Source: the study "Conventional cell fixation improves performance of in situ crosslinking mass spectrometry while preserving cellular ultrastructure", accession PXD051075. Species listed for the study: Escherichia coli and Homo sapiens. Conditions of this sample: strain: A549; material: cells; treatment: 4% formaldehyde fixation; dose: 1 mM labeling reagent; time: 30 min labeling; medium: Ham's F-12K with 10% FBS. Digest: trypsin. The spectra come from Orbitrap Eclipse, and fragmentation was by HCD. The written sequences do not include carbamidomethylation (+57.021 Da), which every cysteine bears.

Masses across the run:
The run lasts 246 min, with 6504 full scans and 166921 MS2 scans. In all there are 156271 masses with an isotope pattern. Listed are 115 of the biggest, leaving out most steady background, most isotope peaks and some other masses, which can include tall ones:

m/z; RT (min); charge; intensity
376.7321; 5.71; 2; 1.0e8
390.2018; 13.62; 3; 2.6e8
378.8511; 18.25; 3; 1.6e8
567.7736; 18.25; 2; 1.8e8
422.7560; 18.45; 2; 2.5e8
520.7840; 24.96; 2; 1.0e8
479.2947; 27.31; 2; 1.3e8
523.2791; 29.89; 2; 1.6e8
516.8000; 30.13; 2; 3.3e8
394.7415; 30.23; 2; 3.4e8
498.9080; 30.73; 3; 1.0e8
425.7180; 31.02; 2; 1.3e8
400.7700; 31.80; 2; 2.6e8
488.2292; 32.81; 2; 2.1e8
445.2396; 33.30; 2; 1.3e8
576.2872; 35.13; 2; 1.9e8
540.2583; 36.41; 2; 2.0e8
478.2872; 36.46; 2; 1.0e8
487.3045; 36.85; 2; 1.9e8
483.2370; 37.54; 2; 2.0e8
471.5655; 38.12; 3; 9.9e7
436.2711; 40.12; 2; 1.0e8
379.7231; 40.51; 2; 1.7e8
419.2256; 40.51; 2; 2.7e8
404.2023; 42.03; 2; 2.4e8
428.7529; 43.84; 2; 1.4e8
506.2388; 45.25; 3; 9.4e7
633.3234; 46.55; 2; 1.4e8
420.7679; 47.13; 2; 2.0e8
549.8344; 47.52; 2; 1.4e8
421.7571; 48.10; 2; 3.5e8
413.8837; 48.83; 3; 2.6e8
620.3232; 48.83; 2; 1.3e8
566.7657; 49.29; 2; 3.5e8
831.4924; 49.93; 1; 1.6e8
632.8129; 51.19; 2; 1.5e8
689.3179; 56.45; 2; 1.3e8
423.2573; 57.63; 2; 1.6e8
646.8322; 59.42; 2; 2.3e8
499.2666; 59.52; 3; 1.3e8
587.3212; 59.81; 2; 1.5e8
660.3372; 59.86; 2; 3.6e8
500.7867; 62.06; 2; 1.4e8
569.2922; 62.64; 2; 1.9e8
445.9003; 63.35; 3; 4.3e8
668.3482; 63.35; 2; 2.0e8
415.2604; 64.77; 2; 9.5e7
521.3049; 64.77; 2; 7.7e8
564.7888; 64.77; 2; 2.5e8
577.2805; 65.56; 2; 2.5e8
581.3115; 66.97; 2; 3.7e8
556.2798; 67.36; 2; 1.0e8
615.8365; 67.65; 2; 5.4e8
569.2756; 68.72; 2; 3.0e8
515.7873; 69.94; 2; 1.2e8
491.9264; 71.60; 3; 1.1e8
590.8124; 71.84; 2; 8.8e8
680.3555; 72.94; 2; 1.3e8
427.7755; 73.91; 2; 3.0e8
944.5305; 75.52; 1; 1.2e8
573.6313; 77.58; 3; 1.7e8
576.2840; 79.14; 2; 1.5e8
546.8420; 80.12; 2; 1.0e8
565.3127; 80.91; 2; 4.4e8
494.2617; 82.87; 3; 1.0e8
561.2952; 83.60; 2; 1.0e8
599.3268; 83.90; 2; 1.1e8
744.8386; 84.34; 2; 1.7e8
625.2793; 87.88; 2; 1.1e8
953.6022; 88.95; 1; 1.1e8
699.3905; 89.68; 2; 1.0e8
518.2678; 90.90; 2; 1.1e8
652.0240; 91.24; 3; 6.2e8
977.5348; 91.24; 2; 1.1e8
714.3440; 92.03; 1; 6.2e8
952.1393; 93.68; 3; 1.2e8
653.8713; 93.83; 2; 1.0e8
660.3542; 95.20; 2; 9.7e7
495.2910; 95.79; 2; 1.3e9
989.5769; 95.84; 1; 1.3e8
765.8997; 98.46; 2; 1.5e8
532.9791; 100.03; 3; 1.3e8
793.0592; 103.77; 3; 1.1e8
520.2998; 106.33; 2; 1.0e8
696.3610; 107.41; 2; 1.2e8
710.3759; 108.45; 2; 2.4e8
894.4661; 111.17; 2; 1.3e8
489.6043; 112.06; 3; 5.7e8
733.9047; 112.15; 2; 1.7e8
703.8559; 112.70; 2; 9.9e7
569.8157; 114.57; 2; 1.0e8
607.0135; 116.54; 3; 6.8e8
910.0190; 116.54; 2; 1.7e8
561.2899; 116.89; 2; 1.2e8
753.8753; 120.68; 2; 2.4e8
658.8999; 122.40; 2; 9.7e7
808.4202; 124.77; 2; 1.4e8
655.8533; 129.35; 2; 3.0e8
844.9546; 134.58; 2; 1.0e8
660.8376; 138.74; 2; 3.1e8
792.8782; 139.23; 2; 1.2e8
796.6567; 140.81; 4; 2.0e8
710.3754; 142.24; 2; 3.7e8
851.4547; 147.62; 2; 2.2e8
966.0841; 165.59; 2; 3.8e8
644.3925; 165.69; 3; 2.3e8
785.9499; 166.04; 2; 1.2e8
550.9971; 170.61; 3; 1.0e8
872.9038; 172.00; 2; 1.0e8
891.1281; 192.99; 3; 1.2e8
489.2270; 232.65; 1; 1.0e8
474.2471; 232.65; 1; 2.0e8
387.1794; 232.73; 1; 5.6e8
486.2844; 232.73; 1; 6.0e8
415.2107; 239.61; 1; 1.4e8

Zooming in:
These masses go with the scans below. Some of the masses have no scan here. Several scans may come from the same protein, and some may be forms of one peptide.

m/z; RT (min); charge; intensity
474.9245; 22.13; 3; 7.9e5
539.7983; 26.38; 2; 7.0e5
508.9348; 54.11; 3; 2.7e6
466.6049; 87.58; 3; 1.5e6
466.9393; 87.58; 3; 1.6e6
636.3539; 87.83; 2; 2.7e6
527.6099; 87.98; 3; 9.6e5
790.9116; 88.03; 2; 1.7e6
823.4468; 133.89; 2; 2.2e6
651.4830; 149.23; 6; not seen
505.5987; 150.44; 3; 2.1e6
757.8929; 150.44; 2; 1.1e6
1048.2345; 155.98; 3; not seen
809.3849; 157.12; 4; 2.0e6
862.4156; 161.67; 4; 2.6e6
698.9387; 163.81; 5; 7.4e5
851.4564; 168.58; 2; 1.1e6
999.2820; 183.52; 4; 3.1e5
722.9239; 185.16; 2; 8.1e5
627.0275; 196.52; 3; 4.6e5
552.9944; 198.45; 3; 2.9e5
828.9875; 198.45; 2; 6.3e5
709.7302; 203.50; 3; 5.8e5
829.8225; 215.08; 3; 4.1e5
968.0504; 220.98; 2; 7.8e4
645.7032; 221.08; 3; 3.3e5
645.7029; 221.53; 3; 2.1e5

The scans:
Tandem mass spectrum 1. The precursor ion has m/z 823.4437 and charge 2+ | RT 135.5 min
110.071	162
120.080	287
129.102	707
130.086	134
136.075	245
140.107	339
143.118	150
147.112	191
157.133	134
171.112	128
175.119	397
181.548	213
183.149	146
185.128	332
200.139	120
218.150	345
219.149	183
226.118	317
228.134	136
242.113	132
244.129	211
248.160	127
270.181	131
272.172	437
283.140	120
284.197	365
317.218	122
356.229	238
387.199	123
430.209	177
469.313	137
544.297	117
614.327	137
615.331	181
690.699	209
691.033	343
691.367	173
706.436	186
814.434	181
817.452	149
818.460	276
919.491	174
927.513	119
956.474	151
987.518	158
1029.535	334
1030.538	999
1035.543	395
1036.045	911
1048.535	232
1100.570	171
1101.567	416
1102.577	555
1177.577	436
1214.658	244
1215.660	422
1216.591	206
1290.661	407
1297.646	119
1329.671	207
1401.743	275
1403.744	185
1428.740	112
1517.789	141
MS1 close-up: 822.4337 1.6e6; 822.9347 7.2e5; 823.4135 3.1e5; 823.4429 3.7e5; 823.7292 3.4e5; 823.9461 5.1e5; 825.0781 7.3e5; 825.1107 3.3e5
What each peak is: 147.112 = y(1)+; 218.150 = y(2)+; 317.218 = y(3)+; 919.491 = y(8)+; 1048.535 = y(9)+; 1177.577 = y(10)+; 1290.661 = y(11)+; 1403.744 = y(12)+; 1517.789 = y(13)+; 356.229 = b(3)+; 469.313 = b(4)+; 814.434 = b(7)+; 927.513 = b(8)+; 1216.591 = b(10)+; 1329.671 = b(11)+; 1428.740 = b(12)+; 129.102 = y(1)-H2O+; 130.086 = y(1)-NH3+; 200.139 = y(2)-H2O+; 226.118 = b(2)-NH3+; 284.197 = int LVA
Leading candidate: KNILEESLCELVAK
Confidence: near certain
Source protein: DNA-dependent protein kinase catalytic subunit (PRKDC, P78527)
Probable co-eluting peptide: DKWLAPDGLIFPDR/2 at m/z 821.93, with 175.119 = y(1)+; 244.129 = b(2)+; 387.199 = y(3)+; 430.209 = b(3)+; 614.327 = b(5)+; 817.452 = y(7)+; 1029.535 = y(9)+; 1100.570 = y(10)+

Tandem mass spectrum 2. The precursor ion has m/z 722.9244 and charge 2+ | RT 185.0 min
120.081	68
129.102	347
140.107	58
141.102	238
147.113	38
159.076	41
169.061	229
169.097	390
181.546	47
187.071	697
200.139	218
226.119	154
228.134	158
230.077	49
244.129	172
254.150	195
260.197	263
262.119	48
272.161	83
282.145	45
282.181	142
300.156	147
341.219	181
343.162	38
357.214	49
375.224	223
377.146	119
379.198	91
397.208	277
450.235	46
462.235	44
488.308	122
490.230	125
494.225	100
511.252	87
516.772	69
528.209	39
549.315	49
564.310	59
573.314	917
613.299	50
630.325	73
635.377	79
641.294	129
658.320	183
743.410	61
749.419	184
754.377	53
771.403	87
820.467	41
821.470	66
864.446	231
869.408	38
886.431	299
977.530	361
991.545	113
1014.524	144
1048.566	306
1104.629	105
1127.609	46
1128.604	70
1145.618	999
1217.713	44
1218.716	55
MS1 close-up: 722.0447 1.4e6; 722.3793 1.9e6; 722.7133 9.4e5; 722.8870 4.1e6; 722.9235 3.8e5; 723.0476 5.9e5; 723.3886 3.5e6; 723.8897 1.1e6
What each peak is: 147.113 = y(1)+; 260.197 = y(2)+; 375.224 = y(3)+; 488.308 = y(4)+; 991.545 = y(8)+; 1104.629 = y(9)+; 1217.713 = y(10)+; 228.134 = b(2)+; 341.219 = b(3)+; 129.102 = y(1)-H2O+; 357.214 = y(3)-H2O+; 200.139 = a(2)+; 120.081 = imm(F); 1218.716 = y(10)+ isotope
Leading candidate: NLLIFENLIDLK
Confidence: near certain
Source protein: DNA-dependent protein kinase catalytic subunit (PRKDC, P78527)

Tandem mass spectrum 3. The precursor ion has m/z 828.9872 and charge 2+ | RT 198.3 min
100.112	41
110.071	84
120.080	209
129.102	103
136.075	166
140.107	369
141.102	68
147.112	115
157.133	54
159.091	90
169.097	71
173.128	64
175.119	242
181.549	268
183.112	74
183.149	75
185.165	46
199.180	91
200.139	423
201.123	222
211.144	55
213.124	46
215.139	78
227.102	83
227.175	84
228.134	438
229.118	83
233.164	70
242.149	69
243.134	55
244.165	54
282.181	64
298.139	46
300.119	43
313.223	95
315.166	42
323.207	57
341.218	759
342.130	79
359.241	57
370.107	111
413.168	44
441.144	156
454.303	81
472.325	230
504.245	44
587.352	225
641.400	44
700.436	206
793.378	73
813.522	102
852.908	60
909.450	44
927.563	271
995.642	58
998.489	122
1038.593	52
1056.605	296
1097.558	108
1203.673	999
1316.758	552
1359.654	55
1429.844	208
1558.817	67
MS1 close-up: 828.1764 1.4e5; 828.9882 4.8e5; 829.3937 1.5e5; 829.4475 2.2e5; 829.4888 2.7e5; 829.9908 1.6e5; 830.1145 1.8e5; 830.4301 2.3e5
Relative to scan 2, this peptide measures about 212.13 Da heavier. Recurring here: that scan's b(2)+ and b(3)+. Moved by the same mass: scan 2's y(1)+ to 359.241 (y(2)+ here), y(2)+ to 472.325 (y(3)+ here), y(3)+ to 587.352 (y(4)+ here), y(4)+ to 700.436 (y(5)+ here), y(8)+ to 1203.673 (y(9)+ here).
What each peak is: 175.119 = y(1)+; 359.241 = y(2)+; 472.325 = y(3)+; 587.352 = y(4)+; 700.436 = y(5)+; 813.522 = y(6)+; 927.563 = y(7)+; 1056.605 = y(8)+; 1203.673 = y(9)+; 1316.758 = y(10)+; 1429.844 = y(11)+; 228.134 = b(2)+; 341.218 = b(3)+; 454.303 = b(4)+; 1038.593 = y(8)-H2O+; 323.207 = b(3)-H2O+; 200.139 = a(2)+; 313.223 = a(3)+; 199.180 = int LL-CO; 201.123 = int ID-CO; 227.175 = int LL; 229.118 = int ID; 504.245 = int IFEN; 120.080 = imm(F)
Leading candidate: NLLIFENLIDLK[Propionyl]R
Confidence: very likely
Source protein: DNA-dependent protein kinase catalytic subunit (PRKDC, P78527)

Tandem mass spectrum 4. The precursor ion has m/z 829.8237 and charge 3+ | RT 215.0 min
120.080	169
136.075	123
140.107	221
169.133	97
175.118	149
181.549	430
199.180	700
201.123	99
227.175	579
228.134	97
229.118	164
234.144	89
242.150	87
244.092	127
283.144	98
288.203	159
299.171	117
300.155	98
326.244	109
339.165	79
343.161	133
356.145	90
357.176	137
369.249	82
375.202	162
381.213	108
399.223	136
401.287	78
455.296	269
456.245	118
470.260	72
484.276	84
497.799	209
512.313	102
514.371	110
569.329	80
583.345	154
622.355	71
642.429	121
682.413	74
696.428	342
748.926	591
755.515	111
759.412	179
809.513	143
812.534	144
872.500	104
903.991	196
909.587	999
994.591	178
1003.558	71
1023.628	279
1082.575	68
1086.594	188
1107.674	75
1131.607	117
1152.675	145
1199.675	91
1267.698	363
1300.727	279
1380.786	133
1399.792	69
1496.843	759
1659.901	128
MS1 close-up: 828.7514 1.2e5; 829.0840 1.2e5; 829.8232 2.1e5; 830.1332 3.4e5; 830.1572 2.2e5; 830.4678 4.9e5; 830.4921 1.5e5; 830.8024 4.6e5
What each peak is: 175.118 = y(1)+; 288.203 = y(2)+; 401.287 = y(3)+; 514.371 = y(4)+; 642.429 = y(5)+; 755.515 = y(6)+; 812.534 = y(7)+; 909.587 = y(8)+; 455.296 = y(8)++; 1023.628 = y(9)+; 512.313 = y(9)++; 1152.675 = y(10)+; 1267.698 = y(11)+; 1380.786 = y(12)+; 369.249 = b(3)+; 484.276 = b(4)+; 583.345 = b(5)+; 696.428 = b(6)+; 809.513 = b(7)+; 994.591 = b(9)+; 497.799 = b(9)++; 1107.674 = b(10)+; 299.171 = int IQG; 326.244 = int VLI; 399.223 = int K[Propionyl]DV; 470.260 = int AK[Propionyl]DV
Leading candidate: LAK[Propionyl]DVLIQGLIDENPGLQLIIR
Confidence: very likely
Source protein: DNA-dependent protein kinase catalytic subunit (PRKDC, P78527)

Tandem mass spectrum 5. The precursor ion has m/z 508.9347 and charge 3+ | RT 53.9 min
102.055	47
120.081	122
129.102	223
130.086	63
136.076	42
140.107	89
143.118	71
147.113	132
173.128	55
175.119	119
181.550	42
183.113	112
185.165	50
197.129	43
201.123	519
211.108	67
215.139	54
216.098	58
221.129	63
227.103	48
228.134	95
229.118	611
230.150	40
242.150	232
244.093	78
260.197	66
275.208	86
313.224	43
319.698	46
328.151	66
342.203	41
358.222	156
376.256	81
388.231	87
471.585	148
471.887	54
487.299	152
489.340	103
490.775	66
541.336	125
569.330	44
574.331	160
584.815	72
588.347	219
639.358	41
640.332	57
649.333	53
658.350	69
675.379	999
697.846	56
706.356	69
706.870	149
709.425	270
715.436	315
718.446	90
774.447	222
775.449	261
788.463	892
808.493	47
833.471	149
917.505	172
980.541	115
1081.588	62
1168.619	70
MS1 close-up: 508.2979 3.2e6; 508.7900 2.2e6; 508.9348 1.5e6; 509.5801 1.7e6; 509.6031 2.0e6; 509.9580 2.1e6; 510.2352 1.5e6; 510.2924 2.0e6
What each peak is: 147.113 = y(1)+; 275.208 = y(2)+; 376.256 = y(3)+; 489.340 = y(4)+; 718.446 = y(6)+; 833.471 = y(7)+; 980.541 = y(8)+; 490.775 = y(8)++; 1081.588 = y(9)+; 1168.619 = y(10)+; 584.815 = y(10)++; 649.333 = y(11)++; 706.356 = y(12)++; 228.134 = b(2)+; 129.102 = y(1)-H2O+; 130.086 = y(1)-NH3+; 640.332 = y(11)-H2O++; 697.846 = y(12)-NH3++; 211.108 = b(2)-NH3+; 102.055 = imm(E); 120.081 = imm(F)
Leading candidate: LNESTFDTQITKK
Confidence: near certain
Source protein: DNA-dependent protein kinase catalytic subunit (PRKDC, P78527)
Probable co-eluting peptide: AGIVTSLQAR/2 at m/z 508.30, with 175.119 = y(1)+; 242.150 = b(3)+; 487.299 = y(4)+; 574.331 = y(5)+; 675.379 = y(6)+; 774.447 = y(7)+

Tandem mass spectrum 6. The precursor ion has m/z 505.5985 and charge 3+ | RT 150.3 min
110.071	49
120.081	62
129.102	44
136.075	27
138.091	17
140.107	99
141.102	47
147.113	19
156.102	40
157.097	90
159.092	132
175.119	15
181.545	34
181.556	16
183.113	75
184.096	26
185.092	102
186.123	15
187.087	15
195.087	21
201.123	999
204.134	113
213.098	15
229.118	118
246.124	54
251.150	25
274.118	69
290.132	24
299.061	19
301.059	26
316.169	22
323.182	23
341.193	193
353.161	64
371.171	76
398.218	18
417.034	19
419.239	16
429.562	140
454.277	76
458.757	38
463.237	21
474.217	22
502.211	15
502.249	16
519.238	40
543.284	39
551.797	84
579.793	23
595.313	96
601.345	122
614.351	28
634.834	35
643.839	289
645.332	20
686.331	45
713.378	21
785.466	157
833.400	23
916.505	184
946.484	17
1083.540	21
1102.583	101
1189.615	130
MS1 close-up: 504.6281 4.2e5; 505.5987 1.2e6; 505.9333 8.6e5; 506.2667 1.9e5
What each peak is: 147.113 = y(1)+; 204.134 = y(2)+; 341.193 = y(3)+; 454.277 = y(4)+; 601.345 = y(5)+; 785.466 = y(6)+; 916.505 = y(7)+; 458.757 = y(7)++; 1102.583 = y(8)+; 551.797 = y(8)++; 1189.615 = y(9)+; 595.313 = y(9)++; 643.839 = y(10)++; 429.562 = y(10)+++; 229.118 = b(2)+; 129.102 = y(1)-H2O+; 186.123 = y(2)-H2O+; 323.182 = y(3)-H2O+; 543.284 = y(8)-NH3++; 634.834 = y(10)-H2O++; 201.123 = a(2)+; 157.097 = int PS-CO; 185.092 = int PS; 195.087 = int HG; 246.124 = int SW-CO; 251.150 = int LH; 274.118 = int SW; 316.169 = int MK[Propionyl]; 353.161 = int PSW-H2O; 371.171 = int PSW; 398.218 = int FLH; 463.237 = int MK[Propionyl]F; 502.211 = int PSWM; 502.249 = int WMK[Propionyl]; 686.331 = int PSWMK[Propionyl]; 833.400 = int PSWMK[Propionyl]F; 110.071 = imm(H); 120.081 = imm(F); 159.092 = imm(W)
Leading candidate: DLPSWMK[Propionyl]FLHGK
Confidence: very likely
Source protein: DNA-dependent protein kinase catalytic subunit (PRKDC, P78527)

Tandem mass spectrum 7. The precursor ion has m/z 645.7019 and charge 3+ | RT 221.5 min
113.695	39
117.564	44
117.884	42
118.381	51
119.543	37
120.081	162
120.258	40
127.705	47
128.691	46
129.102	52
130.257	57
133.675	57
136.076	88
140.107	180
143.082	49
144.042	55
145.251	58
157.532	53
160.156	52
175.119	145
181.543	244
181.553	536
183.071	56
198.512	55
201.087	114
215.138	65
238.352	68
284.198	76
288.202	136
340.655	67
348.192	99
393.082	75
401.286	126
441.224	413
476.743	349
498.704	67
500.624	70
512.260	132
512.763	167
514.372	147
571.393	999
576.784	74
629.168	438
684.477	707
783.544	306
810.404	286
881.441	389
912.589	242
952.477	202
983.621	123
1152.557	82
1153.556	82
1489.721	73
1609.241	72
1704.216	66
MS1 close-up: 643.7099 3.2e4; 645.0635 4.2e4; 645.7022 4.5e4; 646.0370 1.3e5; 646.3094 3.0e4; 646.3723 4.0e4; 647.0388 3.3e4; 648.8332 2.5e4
What each peak is: 175.119 = y(1)+; 288.202 = y(2)+; 401.286 = y(3)+; 514.372 = y(4)+; 571.393 = y(5)+; 684.477 = y(6)+; 783.544 = y(7)+; 912.589 = y(8)+; 983.621 = y(9)+; 348.192 = b(2)+; 810.404 = b(6)+; 881.441 = b(7)+; 441.224 = b(7)++; 952.477 = b(8)+; 476.743 = b(8)++; 512.260 = b(9)++; 1152.557 = b(10)+; 576.784 = b(10)++; 143.082 = int AA; 201.087 = int AE; 284.198 = int LGL; 136.076 = imm(Y); 512.763 = b(9)++ isotope; 1153.556 = b(10)+ isotope
Leading candidate: YK[Propionyl]EVYAAAAEVLGLILR
Confidence: long shot
Source protein: DNA-dependent protein kinase catalytic subunit (PRKDC, P78527), if the peptide is right

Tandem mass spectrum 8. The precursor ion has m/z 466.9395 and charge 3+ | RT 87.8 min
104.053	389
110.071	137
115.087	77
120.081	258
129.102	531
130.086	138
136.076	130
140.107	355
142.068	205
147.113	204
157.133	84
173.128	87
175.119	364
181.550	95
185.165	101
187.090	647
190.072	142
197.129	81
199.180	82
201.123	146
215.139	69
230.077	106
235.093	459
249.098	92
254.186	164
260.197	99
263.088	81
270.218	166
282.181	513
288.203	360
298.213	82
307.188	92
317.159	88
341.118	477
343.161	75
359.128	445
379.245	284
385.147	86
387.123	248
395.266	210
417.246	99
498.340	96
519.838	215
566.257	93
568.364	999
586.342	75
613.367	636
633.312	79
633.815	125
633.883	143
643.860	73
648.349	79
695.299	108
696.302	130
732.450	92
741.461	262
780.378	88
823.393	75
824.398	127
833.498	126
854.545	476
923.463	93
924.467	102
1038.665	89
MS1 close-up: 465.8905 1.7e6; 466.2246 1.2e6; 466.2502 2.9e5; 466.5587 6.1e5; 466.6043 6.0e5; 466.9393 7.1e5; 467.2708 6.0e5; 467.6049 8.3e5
What each peak is: 175.119 = y(1)+; 288.203 = y(2)+; 417.246 = y(3)+; 613.367 = y(5)+; 307.188 = y(5)++; 741.461 = y(6)+; 854.545 = y(7)+; 1038.665 = y(8)+; 519.838 = y(8)++; 568.364 = y(9)++; 379.245 = y(9)+++; 633.883 = y(10)++; 263.088 = b(2)+; 235.093 = a(2)+; 395.266 = int PK[Propionyl]L; 104.053 = imm(M)
Leading candidate: MMPK[Propionyl]LKPVELR with an M+1 precursor
Confidence: very likely
Source protein: DNA-dependent protein kinase catalytic subunit (PRKDC, P78527)

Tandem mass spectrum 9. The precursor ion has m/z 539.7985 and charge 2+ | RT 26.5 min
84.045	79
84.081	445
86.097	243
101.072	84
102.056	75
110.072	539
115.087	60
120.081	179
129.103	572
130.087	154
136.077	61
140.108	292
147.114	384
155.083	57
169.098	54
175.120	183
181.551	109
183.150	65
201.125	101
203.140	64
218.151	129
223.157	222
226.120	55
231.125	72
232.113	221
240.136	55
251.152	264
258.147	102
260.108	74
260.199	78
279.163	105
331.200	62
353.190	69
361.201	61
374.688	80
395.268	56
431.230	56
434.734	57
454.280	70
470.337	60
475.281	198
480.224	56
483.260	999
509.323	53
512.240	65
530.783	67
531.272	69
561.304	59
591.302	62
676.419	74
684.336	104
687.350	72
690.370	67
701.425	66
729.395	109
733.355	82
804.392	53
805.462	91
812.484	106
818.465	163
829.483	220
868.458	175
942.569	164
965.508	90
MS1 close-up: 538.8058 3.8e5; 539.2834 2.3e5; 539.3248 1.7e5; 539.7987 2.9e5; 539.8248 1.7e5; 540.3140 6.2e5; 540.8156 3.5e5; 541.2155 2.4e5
What each peak is: 147.114 = y(1)+; 218.151 = y(2)+; 454.280 = y(4)+; 684.336 = y(6)+; 868.458 = y(7)+; 434.734 = y(7)++; 965.508 = y(8)+; 483.260 = y(8)++; 395.268 = b(3)+; 431.230 = b(7)++; 129.103 = y(1)-H2O+; 130.087 = y(1)-NH3+; 201.125 = y(2)-NH3+; 183.150 = a(2)+; 512.240 = int PK[Propionyl]DD; 84.081 = imm(K-NH3); 86.097 = imm(L/I); 110.072 = imm(H)
Leading candidate: LPK[Propionyl]DDVHAK
Confidence: very likely
Source protein: DNA-dependent protein kinase catalytic subunit (PRKDC, P78527)

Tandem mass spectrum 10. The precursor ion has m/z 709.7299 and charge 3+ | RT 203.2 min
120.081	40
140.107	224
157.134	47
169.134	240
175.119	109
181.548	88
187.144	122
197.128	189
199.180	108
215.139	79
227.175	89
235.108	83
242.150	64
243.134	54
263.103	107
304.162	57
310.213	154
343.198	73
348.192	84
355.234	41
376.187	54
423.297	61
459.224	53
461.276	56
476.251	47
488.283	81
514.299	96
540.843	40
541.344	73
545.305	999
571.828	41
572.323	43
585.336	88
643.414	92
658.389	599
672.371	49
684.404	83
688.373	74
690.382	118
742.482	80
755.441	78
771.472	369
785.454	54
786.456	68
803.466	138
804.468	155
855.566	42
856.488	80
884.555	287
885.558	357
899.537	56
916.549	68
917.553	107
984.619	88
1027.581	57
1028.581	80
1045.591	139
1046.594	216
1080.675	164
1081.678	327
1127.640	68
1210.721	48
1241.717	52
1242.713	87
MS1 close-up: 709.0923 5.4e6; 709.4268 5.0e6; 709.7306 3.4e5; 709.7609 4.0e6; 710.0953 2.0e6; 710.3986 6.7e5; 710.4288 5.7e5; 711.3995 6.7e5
What each peak is: 643.414 = y(5)+; 742.482 = y(6)+; 855.566 = y(7)+; 984.619 = y(8)+; 157.134 = a(1)+
Leading candidate: K[Propionyl]NILEESLCELVAKQLK[Propionyl]
Confidence: toss-up
Source protein: DNA-dependent protein kinase catalytic subunit (PRKDC, P78527), if the peptide is right

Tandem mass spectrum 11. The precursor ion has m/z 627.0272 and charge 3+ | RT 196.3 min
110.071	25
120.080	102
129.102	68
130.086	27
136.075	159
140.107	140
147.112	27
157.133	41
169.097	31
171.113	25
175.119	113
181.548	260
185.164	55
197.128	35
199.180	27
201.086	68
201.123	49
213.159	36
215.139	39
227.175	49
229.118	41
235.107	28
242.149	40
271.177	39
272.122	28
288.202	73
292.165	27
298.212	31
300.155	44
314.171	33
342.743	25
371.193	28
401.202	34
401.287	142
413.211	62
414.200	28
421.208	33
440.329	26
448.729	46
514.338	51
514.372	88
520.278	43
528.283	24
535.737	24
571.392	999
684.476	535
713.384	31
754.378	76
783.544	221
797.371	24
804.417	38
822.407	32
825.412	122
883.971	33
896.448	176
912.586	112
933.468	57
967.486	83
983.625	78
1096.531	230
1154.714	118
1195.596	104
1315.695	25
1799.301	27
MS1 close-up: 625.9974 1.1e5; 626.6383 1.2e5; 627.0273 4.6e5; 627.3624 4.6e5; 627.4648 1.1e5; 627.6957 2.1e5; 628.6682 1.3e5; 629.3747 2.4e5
What each peak is: 175.119 = y(1)+; 288.202 = y(2)+; 401.287 = y(3)+; 514.372 = y(4)+; 571.392 = y(5)+; 684.476 = y(6)+; 342.743 = y(6)++; 783.544 = y(7)+; 912.586 = y(8)+; 983.625 = y(9)+; 292.165 = b(2)+; 421.208 = b(3)+; 520.278 = b(4)+; 754.378 = b(6)+; 825.412 = b(7)+; 413.211 = b(7)++; 896.448 = b(8)+; 448.729 = b(8)++; 967.486 = b(9)+; 1096.531 = b(10)+; 1195.596 = b(11)+; 271.177 = y(2)-NH3+; 171.113 = int LG; 185.164 = int VL-CO; 199.180 = int LI-CO; 201.086 = int AE; 201.123 = int EV-CO; 213.159 = int VL; 227.175 = int LI; 229.118 = int EV; 235.107 = int YA; 272.122 = int AAE; 300.155 = int AEV; 371.193 = int AAEV; 136.075 = imm(Y)
Leading candidate: YKEVYAAAAEVLGLILR
Confidence: near certain
Source protein: DNA-dependent protein kinase catalytic subunit (PRKDC, P78527)

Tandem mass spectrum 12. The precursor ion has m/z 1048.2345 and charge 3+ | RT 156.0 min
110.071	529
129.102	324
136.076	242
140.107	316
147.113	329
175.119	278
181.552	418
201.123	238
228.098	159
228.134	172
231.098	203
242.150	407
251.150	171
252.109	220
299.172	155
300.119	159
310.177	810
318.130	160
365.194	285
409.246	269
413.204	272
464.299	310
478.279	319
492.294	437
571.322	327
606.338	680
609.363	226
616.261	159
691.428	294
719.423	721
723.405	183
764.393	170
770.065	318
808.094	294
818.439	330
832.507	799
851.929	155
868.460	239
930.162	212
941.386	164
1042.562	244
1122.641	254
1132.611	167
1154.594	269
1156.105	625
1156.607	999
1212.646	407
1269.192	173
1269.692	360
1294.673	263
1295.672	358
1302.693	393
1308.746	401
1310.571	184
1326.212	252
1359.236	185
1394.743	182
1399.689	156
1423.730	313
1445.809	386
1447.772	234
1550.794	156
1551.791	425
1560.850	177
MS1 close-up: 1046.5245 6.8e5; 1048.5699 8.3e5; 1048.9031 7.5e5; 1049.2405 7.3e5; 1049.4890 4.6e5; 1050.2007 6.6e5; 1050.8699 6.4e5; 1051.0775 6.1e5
What each peak is: 147.113 = y(1)+; 310.177 = y(2)+; 409.246 = y(3)+; 609.363 = y(5)+; 1122.641 = y(10)+; 1308.746 = y(12)+; 1445.809 = y(13)+; 723.405 = y(13)++; 1156.105 = y(21)++; 1212.646 = y(22)++; 1269.192 = y(23)++; 1326.212 = y(24)++; 1394.743 = y(25)++; 242.150 = b(3)+; 492.294 = b(5)+; 606.338 = b(6)+; 719.423 = b(7)+; 832.507 = b(8)+; 1447.772 = b(14)+; 1560.850 = b(15)+; 1154.594 = b(22)++; 129.102 = y(1)-H2O+; 464.299 = a(5)+; 691.428 = a(7)+; 1042.562 = parent-NH3+++; 201.123 = int LS; 228.134 = int NI; 231.098 = int TE; 251.150 = int LH; 252.109 = int HN; 365.194 = int LHN; 478.279 = int LLHN; 616.261 = int PSQSTD; 110.071 = imm(H); 136.076 = imm(Y); 1156.607 = y(21)++ isotope; 1269.692 = y(23)++ isotope
Leading candidate: AGLLHNILPSQSTDLHHSVGTELLSLVYK
Confidence: near certain
Source protein: DNA-dependent protein kinase catalytic subunit (PRKDC, P78527)

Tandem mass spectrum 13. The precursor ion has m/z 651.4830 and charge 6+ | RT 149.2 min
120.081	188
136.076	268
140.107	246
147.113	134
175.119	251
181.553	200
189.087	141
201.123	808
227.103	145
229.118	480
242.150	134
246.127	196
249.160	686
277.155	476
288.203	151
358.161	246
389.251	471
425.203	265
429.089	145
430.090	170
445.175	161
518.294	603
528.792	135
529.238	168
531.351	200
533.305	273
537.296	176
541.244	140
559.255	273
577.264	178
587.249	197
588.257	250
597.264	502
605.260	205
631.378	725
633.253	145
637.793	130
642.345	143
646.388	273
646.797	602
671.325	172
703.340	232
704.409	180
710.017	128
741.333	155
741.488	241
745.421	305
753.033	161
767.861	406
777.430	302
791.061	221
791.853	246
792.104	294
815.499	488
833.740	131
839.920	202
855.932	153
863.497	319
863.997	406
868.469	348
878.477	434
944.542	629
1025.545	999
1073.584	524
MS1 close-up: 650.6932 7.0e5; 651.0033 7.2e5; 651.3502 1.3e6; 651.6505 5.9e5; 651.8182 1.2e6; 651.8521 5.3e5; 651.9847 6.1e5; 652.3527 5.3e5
What each peak is: 147.113 = y(1)+; 531.351 = y(5)+; 741.488 = y(7)+; 710.017 = y(18)+++; 753.033 = y(19)+++; 833.740 = y(21)+++; 529.238 = b(4)+; 597.264 = b(10)++; 646.797 = b(11)++; 703.340 = b(12)++; 767.861 = b(13)++; 588.257 = b(10)-H2O++; 637.793 = b(11)-H2O++
Leading candidate: EQRDPTVHDDVLELEMDELNRHECMAPLTALVK
Confidence: very likely
Source protein: DNA-dependent protein kinase catalytic subunit (PRKDC, P78527)
Probable co-eluting peptide: YIFTMLSSLAR/2 at m/z 651.35, with 175.119 = y(1)+; 277.155 = b(2)+; 533.305 = y(5)+; 646.388 = y(6)+; 777.430 = y(7)+; 878.477 = y(8)+; 1025.545 = y(9)+

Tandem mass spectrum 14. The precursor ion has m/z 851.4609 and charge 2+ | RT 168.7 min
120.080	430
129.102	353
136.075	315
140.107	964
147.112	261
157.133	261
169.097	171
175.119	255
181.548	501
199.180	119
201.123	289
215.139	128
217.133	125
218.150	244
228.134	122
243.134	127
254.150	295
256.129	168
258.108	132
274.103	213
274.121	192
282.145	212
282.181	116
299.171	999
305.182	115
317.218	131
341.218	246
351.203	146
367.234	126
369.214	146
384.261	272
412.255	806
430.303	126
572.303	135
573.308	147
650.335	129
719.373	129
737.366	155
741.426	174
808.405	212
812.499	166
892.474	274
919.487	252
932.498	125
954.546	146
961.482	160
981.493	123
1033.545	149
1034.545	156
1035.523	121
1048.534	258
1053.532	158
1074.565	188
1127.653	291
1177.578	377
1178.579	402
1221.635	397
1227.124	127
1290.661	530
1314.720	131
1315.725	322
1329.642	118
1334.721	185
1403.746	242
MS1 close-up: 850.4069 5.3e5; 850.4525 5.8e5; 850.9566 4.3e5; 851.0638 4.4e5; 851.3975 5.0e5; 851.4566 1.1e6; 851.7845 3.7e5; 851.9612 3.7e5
Compared with scan 1, this peptide measures about 56.03 Da heavier. The peaks in common include that scan's y(1)+, y(2)+, y(3)+, y(8)+, y(9)+, y(10)+, y(11)+ and y(12)+. Moved by the same mass: scan 1's b(3)+ to 412.255.
What each peak is: 147.112 = y(1)+; 218.150 = y(2)+; 317.218 = y(3)+; 430.303 = y(4)+; 719.373 = y(6)+; 919.487 = y(8)+; 1048.534 = y(9)+; 1177.578 = y(10)+; 1290.661 = y(11)+; 1403.746 = y(12)+; 299.171 = b(2)+; 412.255 = b(3)+; 129.102 = y(1)-H2O+; 201.123 = y(2)-NH3+; 282.145 = b(2)-NH3+; 157.133 = a(1)+; 384.261 = a(3)+; 341.218 = int NIL; 1178.579 = y(10)+ isotope
Leading candidate: K[Propionyl]NILEESLCELVAK
Confidence: very likely
Source protein: DNA-dependent protein kinase catalytic subunit (PRKDC, P78527)

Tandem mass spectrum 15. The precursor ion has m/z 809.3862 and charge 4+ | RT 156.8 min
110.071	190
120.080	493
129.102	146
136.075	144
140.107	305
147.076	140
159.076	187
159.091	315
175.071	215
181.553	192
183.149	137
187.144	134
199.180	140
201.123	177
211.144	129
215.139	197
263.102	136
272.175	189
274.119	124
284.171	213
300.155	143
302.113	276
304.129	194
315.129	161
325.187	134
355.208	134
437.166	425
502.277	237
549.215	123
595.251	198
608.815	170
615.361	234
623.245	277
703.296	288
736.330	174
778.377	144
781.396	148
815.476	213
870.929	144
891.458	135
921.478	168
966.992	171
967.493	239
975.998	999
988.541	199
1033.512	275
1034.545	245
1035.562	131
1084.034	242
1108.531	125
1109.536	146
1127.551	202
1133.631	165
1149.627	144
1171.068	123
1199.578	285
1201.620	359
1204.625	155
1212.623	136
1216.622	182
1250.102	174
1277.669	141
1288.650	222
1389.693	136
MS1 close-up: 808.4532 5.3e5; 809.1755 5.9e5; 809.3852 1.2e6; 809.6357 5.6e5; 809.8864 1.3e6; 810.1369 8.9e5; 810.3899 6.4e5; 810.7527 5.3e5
What each peak is: 284.171 = y(2)+; 355.208 = y(3)+; 502.277 = y(4)+; 615.361 = y(5)+; 815.476 = y(7)+; 1201.620 = y(11)+; 1288.650 = y(12)+; 1389.693 = y(13)+; 870.929 = y(16)++; 975.998 = y(18)++; 1033.512 = y(19)++; 1084.034 = y(20)++; 1127.551 = y(21)++; 1171.068 = y(22)++; 1199.578 = y(23)++; 1250.102 = y(24)++; 175.071 = b(2)+; 437.166 = b(4)+; 623.245 = b(5)+; 736.330 = b(6)+; 129.102 = y(1)-H2O+; 966.992 = y(18)-H2O++; 967.493 = y(18)-NH3++; 304.129 = b(3)-H2O+; 147.076 = a(2)+; 595.251 = a(5)+; 159.076 = int TG; 183.149 = int PL-CO; 187.144 = int LT-CO; 201.123 = int SL; 211.144 = int PL; 215.139 = int LT; 263.102 = int FD; 274.119 = int DW-CO; 302.113 = int DW; 110.071 = imm(H); 120.080 = imm(F); 159.091 = imm(W)
Leading candidate: SSFDWLTGSSTDPLVDHTSPSSDSLLFAHK
Confidence: near certain
Source protein: DNA-dependent protein kinase catalytic subunit (PRKDC, P78527)

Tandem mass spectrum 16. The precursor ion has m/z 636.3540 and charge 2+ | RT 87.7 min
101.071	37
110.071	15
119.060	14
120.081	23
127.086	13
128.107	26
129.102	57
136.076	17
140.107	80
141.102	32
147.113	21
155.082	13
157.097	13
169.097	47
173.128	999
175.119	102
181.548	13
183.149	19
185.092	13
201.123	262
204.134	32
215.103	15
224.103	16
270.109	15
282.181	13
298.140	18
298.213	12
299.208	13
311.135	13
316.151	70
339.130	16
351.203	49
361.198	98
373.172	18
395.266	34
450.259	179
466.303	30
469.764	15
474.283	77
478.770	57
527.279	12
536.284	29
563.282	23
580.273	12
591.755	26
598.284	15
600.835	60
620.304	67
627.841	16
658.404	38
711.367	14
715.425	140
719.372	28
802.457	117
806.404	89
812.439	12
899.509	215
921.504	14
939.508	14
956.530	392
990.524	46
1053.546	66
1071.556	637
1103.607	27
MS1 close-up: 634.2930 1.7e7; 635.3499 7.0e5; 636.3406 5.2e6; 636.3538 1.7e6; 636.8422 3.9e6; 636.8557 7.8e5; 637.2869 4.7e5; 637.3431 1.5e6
What each peak is: 147.113 = y(1)+; 204.134 = y(2)+; 351.203 = y(3)+; 563.282 = y(5)+; 620.304 = y(6)+; 719.372 = y(7)+; 806.404 = y(8)+; 990.524 = y(9)+; 1103.607 = y(10)+; 600.835 = y(11)++; 169.097 = b(2)+; 282.181 = b(3)+; 466.303 = b(4)+; 921.504 = b(9)+; 129.102 = y(1)-H2O+; 141.102 = a(2)+; 627.841 = parent-NH3++; 120.081 = imm(F)
Leading candidate: APLK[Propionyl]SVGPDFGK
Confidence: toss-up
Source protein: DNA-dependent protein kinase catalytic subunit (PRKDC, P78527), if the peptide is right

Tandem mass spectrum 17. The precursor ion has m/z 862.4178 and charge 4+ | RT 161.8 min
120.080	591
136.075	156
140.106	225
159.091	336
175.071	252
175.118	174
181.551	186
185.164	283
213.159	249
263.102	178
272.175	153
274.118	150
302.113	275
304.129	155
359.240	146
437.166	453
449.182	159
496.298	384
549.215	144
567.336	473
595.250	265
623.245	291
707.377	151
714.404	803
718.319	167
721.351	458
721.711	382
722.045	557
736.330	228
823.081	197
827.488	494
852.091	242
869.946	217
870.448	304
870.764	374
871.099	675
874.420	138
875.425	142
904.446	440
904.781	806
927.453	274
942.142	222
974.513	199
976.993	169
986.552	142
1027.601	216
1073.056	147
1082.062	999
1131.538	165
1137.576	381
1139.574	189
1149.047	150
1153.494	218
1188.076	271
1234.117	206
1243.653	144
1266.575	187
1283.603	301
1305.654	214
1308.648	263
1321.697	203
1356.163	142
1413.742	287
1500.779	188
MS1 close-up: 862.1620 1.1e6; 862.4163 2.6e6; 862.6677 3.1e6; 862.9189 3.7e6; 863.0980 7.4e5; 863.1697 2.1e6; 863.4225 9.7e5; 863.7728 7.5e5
Compared with scan 15, this peptide measures about 212.13 Da heavier. The peaks in common include scan 15's b(2)+, b(4)+, b(5)+ and b(6)+. Moved by the same mass: that scan's y(2)+ to 496.298 (y(3)+ here), y(3)+ to 567.336 (y(4)+ here), y(4)+ to 714.404 (y(5)+ here), y(5)+ to 827.488 (y(6)+ here), y(7)+ to 1027.601 (y(8)+ here).
What each peak is: 175.118 = y(1)+; 359.240 = y(2)+; 496.298 = y(3)+; 567.336 = y(4)+; 714.404 = y(5)+; 827.488 = y(6)+; 1027.601 = y(8)+; 1413.742 = y(12)+; 707.377 = y(12)++; 1500.779 = y(13)+; 869.946 = y(15)++; 927.453 = y(16)++; 976.993 = y(17)++; 1082.062 = y(19)++; 721.711 = y(19)+++; 1139.574 = y(20)++; 1305.654 = y(24)++; 870.764 = y(24)+++; 1356.163 = y(25)++; 904.446 = y(25)+++; 942.142 = y(26)+++; 175.071 = b(2)+; 437.166 = b(4)+; 623.245 = b(5)+; 736.330 = b(6)+; 1073.056 = y(19)-H2O++; 304.129 = b(3)-H2O+; 718.319 = b(6)-H2O+; 595.250 = a(5)+; 185.164 = int LV-CO; 213.159 = int LV; 263.102 = int FD; 274.118 = int DW-CO; 302.113 = int DW; 449.182 = int FDW; 120.080 = imm(F); 159.091 = imm(W); 722.045 = y(19)+++ isotope; 870.448 = y(15)++ isotope; 871.099 = y(24)+++ isotope; 904.781 = y(25)+++ isotope
Leading candidate: SSFDWLTGSSTDPLVDHTSPSSDSLLFAHK[Propionyl]R
Confidence: very likely
Source protein: DNA-dependent protein kinase catalytic subunit (PRKDC, P78527)

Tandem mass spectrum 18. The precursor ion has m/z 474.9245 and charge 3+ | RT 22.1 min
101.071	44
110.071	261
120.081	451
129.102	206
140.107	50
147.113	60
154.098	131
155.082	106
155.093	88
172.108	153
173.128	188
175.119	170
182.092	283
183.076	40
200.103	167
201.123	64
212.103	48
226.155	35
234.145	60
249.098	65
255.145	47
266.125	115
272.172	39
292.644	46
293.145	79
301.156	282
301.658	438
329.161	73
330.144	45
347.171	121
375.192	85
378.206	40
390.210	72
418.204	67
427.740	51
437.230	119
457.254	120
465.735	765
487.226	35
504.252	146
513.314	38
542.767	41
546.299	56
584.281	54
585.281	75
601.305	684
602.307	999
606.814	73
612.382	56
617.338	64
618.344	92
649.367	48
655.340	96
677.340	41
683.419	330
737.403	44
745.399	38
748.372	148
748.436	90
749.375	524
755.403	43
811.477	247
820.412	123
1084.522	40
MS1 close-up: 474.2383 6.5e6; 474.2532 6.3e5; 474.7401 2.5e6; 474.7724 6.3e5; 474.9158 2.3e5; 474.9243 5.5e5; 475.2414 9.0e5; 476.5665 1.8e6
What each peak is: 147.113 = y(1)+; 234.145 = y(2)+; 618.344 = y(5)+; 755.403 = y(6)+; 378.206 = y(6)++; 427.740 = y(7)++; 1084.522 = y(9)+; 542.767 = y(9)++; 606.814 = y(10)++; 655.340 = y(11)++; 437.230 = y(11)+++; 129.102 = y(1)-H2O+; 110.071 = imm(H)
Leading candidate: LPKDDVHAK[Propionyl]ESK
Confidence: long shot
Source protein: DNA-dependent protein kinase catalytic subunit (PRKDC, P78527), if the peptide is right

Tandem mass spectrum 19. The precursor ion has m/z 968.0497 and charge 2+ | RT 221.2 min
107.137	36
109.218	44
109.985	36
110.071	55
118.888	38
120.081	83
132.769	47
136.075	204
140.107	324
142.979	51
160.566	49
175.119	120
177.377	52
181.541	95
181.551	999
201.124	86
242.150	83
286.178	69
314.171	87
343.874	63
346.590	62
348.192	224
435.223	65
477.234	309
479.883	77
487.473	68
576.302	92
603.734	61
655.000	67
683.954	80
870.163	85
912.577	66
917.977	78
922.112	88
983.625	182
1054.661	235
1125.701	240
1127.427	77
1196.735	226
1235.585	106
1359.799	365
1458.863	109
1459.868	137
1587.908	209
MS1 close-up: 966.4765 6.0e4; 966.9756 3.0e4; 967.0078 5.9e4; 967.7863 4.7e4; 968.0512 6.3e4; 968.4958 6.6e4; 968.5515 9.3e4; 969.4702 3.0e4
Compared with scan 11, the neutral mass is about 56.03 Da heavier. The peaks in common include scan 11's y(1)+ and y(9)+. Moved by the same mass: that scan's b(2)+ to 348.192, b(3)+ to 477.234, b(4)+ to 576.302.
What each peak is: 175.119 = y(1)+; 983.625 = y(9)+; 1054.661 = y(10)+; 1125.701 = y(11)+; 1196.735 = y(12)+; 1359.799 = y(13)+; 1458.863 = y(14)+; 1587.908 = y(15)+; 348.192 = b(2)+; 477.234 = b(3)+; 576.302 = b(4)+; 286.178 = int K[Propionyl]E-CO; 314.171 = int K[Propionyl]E; 136.075 = imm(Y); 1459.868 = y(14)+ isotope
Leading candidate: YK[Propionyl]EVYAAAAEVLGLILR
Confidence: very likely
Source protein: DNA-dependent protein kinase catalytic subunit (PRKDC, P78527)

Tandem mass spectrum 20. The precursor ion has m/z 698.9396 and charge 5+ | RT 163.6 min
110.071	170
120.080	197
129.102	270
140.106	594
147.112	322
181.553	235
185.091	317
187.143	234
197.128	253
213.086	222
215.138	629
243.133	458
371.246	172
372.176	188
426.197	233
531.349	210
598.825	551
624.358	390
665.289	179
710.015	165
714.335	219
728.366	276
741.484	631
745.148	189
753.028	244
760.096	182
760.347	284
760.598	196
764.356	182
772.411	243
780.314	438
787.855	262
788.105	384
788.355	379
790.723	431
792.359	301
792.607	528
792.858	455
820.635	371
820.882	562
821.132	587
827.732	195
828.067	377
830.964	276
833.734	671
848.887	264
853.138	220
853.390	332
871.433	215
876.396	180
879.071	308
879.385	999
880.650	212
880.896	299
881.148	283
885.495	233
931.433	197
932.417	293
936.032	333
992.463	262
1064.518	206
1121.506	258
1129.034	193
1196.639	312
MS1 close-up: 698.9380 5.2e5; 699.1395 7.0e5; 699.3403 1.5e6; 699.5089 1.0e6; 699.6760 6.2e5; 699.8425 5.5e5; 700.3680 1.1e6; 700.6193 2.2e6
Against scan 13, this peptide measures about 413.19 Da lighter. The peaks in common include scan 13's y(1)+, y(5)+, y(7)+, y(18)+++, y(19)+++ and y(21)+++.
What each peak is: 147.112 = y(1)+; 531.349 = y(5)+; 741.484 = y(7)+; 371.246 = y(7)++; 1064.518 = y(18)++; 710.015 = y(18)+++; 1129.034 = y(19)++; 753.028 = y(19)+++; 790.723 = y(20)+++; 833.734 = y(21)+++; 871.433 = y(22)+++; 213.086 = b(2)+; 665.289 = b(6)+; 780.314 = b(7)+; 879.385 = b(8)+; 992.463 = b(9)+; 1121.506 = b(10)+; 129.102 = y(1)-H2O+; 185.091 = a(2)+; 372.176 = int ELE; 110.071 = imm(H)
Leading candidate: DPTVHDDVLELEMDELNRHECMAPLTALVK
Confidence: very likely
Source protein: DNA-dependent protein kinase catalytic subunit (PRKDC, P78527)

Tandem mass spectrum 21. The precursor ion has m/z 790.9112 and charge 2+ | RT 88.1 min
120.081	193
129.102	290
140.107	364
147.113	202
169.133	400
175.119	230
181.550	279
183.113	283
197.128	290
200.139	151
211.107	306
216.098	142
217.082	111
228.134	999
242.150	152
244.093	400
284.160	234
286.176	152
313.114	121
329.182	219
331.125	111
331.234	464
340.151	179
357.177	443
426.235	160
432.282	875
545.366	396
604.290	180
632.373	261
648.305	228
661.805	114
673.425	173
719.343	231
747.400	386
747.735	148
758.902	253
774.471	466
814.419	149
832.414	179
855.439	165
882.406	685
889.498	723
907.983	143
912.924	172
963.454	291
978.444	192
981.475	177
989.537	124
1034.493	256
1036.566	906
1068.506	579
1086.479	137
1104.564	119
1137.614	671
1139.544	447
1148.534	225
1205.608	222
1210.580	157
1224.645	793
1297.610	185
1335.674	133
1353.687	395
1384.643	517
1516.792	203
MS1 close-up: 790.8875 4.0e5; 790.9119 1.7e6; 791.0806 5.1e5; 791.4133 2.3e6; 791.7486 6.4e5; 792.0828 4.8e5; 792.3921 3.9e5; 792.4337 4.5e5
Against scan 5, this peptide measures about 56.03 Da heavier. Shared peaks include scan 5's b(2)+ and y(1)+. Moved by the same mass: scan 5's y(2)+ to 331.234, y(3)+ to 432.282, y(4)+ to 545.366, y(6)+ to 774.471, y(7)+ to 889.498.
What each peak is: 147.113 = y(1)+; 331.234 = y(2)+; 432.282 = y(3)+; 545.366 = y(4)+; 673.425 = y(5)+; 774.471 = y(6)+; 889.498 = y(7)+; 1036.566 = y(8)+; 1137.614 = y(9)+; 1224.645 = y(10)+; 1353.687 = y(11)+; 228.134 = b(2)+; 357.177 = b(3)+; 129.102 = y(1)-H2O+; 1335.674 = y(11)-H2O+; 211.107 = b(2)-NH3+; 340.151 = b(3)-NH3+; 200.139 = a(2)+; 329.182 = a(3)+; 216.098 = int NE-CO; 217.082 = int ES; 242.150 = int QI; 244.093 = int NE; 286.176 = int TK[Propionyl]; 313.114 = int NES-H2O; 331.125 = int NES; 120.081 = imm(F)
Leading candidate: LNESTFDTQITK[Propionyl]K
Confidence: very likely
Source protein: DNA-dependent protein kinase catalytic subunit (PRKDC, P78527)

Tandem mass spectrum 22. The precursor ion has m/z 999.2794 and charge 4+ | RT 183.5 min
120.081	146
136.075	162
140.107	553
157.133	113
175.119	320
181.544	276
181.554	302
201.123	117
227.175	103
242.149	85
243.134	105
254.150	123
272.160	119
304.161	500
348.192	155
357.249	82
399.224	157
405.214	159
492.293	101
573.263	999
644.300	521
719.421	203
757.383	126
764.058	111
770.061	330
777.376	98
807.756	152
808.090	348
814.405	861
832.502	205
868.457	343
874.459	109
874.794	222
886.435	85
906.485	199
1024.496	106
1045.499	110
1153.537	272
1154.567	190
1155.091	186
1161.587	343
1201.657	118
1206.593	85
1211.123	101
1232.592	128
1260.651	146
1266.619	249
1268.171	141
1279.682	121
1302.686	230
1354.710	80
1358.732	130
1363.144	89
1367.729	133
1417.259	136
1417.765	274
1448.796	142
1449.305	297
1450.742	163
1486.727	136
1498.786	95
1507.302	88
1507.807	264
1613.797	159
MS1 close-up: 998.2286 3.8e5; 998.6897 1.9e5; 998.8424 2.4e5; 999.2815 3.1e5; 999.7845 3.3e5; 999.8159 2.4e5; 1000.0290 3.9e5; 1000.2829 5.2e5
What each peak is: 175.119 = y(1)+; 304.161 = y(2)+; 573.263 = y(5)+; 644.300 = y(6)+; 757.383 = y(7)+; 814.405 = y(8)+; 1161.587 = y(10)+; 1260.651 = y(11)+; 242.149 = b(3)+; 492.293 = b(5)+; 719.421 = b(7)+; 832.502 = b(8)+; 770.061 = b(22)+++; 1211.123 = b(23)++; 807.756 = b(23)+++; 874.459 = b(25)+++; 1367.729 = b(26)++; 1417.259 = b(27)++; 1498.786 = b(28)++; 1302.686 = b(25)-NH3++; 1358.732 = b(26)-H2O++; 201.123 = int LS; 227.175 = int LL; 243.134 = int EL; 348.192 = int YK[Propionyl]; 405.214 = int YK[Propionyl]G; 136.075 = imm(Y); 808.090 = b(23)+++ isotope; 874.794 = b(25)+++ isotope; 1417.765 = b(27)++ isotope
Leading candidate: AGLLHNILPSQSTDLHHSVGTELLSLVYK[Propionyl]GIAPGDER
Confidence: toss-up
Source protein: DNA-dependent protein kinase catalytic subunit (PRKDC, P78527), if the peptide is right

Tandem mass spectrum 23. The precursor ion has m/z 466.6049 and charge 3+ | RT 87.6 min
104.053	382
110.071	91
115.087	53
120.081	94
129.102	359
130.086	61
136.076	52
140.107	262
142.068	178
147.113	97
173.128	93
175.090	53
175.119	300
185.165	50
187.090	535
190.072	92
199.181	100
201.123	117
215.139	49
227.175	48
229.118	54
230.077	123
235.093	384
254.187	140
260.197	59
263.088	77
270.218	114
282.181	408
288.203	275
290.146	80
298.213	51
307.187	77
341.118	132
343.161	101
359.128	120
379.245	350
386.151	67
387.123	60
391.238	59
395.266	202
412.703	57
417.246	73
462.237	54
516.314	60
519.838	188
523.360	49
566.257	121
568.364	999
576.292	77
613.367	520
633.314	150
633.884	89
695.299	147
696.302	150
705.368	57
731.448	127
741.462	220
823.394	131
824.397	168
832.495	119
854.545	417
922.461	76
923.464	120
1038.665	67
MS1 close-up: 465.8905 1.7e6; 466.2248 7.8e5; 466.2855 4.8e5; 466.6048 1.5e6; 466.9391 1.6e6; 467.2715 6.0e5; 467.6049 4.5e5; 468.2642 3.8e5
What each peak is: 175.119 = y(1)+; 288.203 = y(2)+; 417.246 = y(3)+; 516.314 = y(4)+; 613.367 = y(5)+; 307.187 = y(5)++; 741.462 = y(6)+; 854.545 = y(7)+; 1038.665 = y(8)+; 519.838 = y(8)++; 568.364 = y(9)++; 379.245 = y(9)+++; 633.884 = y(10)++; 263.088 = b(2)+; 235.093 = a(2)+; 201.123 = int VE-CO; 229.118 = int VE; 254.187 = int PK[Propionyl]-CO; 270.218 = int K[Propionyl]L-CO; 282.181 = int PK[Propionyl]; 298.213 = int K[Propionyl]L; 395.266 = int PK[Propionyl]L; 523.360 = int PK[Propionyl]LK; 104.053 = imm(M)
Leading candidate: MMPK[Propionyl]LKPVELR
Confidence: very likely
Source protein: DNA-dependent protein kinase catalytic subunit (PRKDC, P78527)

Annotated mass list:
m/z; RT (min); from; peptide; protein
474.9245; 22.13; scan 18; LPKDDVHAK[Propionyl]ESK (only a guess); PRKDC, if the peptide is right
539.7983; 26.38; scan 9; LPK[Propionyl]DDVHAK; PRKDC
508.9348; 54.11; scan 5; LNESTFDTQITKK; PRKDC
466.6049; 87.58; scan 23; MMPK[Propionyl]LKPVELR; PRKDC
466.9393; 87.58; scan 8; MMPK[Propionyl]LKPVELR with an M+1 precursor; PRKDC
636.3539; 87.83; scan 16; APLK[Propionyl]SVGPDFGK (only a guess); PRKDC, if the peptide is right
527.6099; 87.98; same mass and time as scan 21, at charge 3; LNESTFDTQITK[Propionyl]K; PRKDC
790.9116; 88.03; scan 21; LNESTFDTQITK[Propionyl]K; PRKDC
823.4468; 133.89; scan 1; KNILEESLCELVAK; PRKDC
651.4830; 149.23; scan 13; EQRDPTVHDDVLELEMDELNRHECMAPLTALVK; PRKDC
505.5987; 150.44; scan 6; DLPSWMK[Propionyl]FLHGK; PRKDC
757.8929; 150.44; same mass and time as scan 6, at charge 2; DLPSWMK[Propionyl]FLHGK; PRKDC
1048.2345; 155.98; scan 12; AGLLHNILPSQSTDLHHSVGTELLSLVYK; PRKDC
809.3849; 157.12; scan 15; SSFDWLTGSSTDPLVDHTSPSSDSLLFAHK; PRKDC
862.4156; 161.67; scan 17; SSFDWLTGSSTDPLVDHTSPSSDSLLFAHK[Propionyl]R; PRKDC
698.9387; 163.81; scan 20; DPTVHDDVLELEMDELNRHECMAPLTALVK; PRKDC
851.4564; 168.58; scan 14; K[Propionyl]NILEESLCELVAK; PRKDC
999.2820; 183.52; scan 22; AGLLHNILPSQSTDLHHSVGTELLSLVYK[Propionyl]GIAPGDER (only a guess); PRKDC, if the peptide is right
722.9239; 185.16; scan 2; NLLIFENLIDLK; PRKDC
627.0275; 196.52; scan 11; YKEVYAAAAEVLGLILR; PRKDC
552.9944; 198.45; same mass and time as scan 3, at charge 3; NLLIFENLIDLK[Propionyl]R; PRKDC
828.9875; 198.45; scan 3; NLLIFENLIDLK[Propionyl]R; PRKDC
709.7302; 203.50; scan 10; K[Propionyl]NILEESLCELVAKQLK[Propionyl] (only a guess); PRKDC, if the peptide is right
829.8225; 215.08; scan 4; LAK[Propionyl]DVLIQGLIDENPGLQLIIR; PRKDC
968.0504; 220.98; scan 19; YK[Propionyl]EVYAAAAEVLGLILR; PRKDC
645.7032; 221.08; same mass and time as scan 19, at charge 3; YK[Propionyl]EVYAAAAEVLGLILR; PRKDC
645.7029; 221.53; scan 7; YK[Propionyl]EVYAAAAEVLGLILR (only a guess); PRKDC, if the peptide is right

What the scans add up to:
- Scans 1, 2, 3, 4, 5, 6, 8, 9, 11, 12, 13, 14, 15, 17, 19, 20, 21 and 23: 14 peptides of DNA-dependent protein kinase catalytic subunit (PRKDC, P78527). These scans cover residues 1461-1489, 1858-1870, 1884-1892, 1974-1986, 2070-2102, 2121-2132, 2312-2328, 2334-2347, 2442-2452, 2501-2522 and 2654-2684 of its 4128 residues. Scans 7, 10, 16, 18 and 22 may belong here too.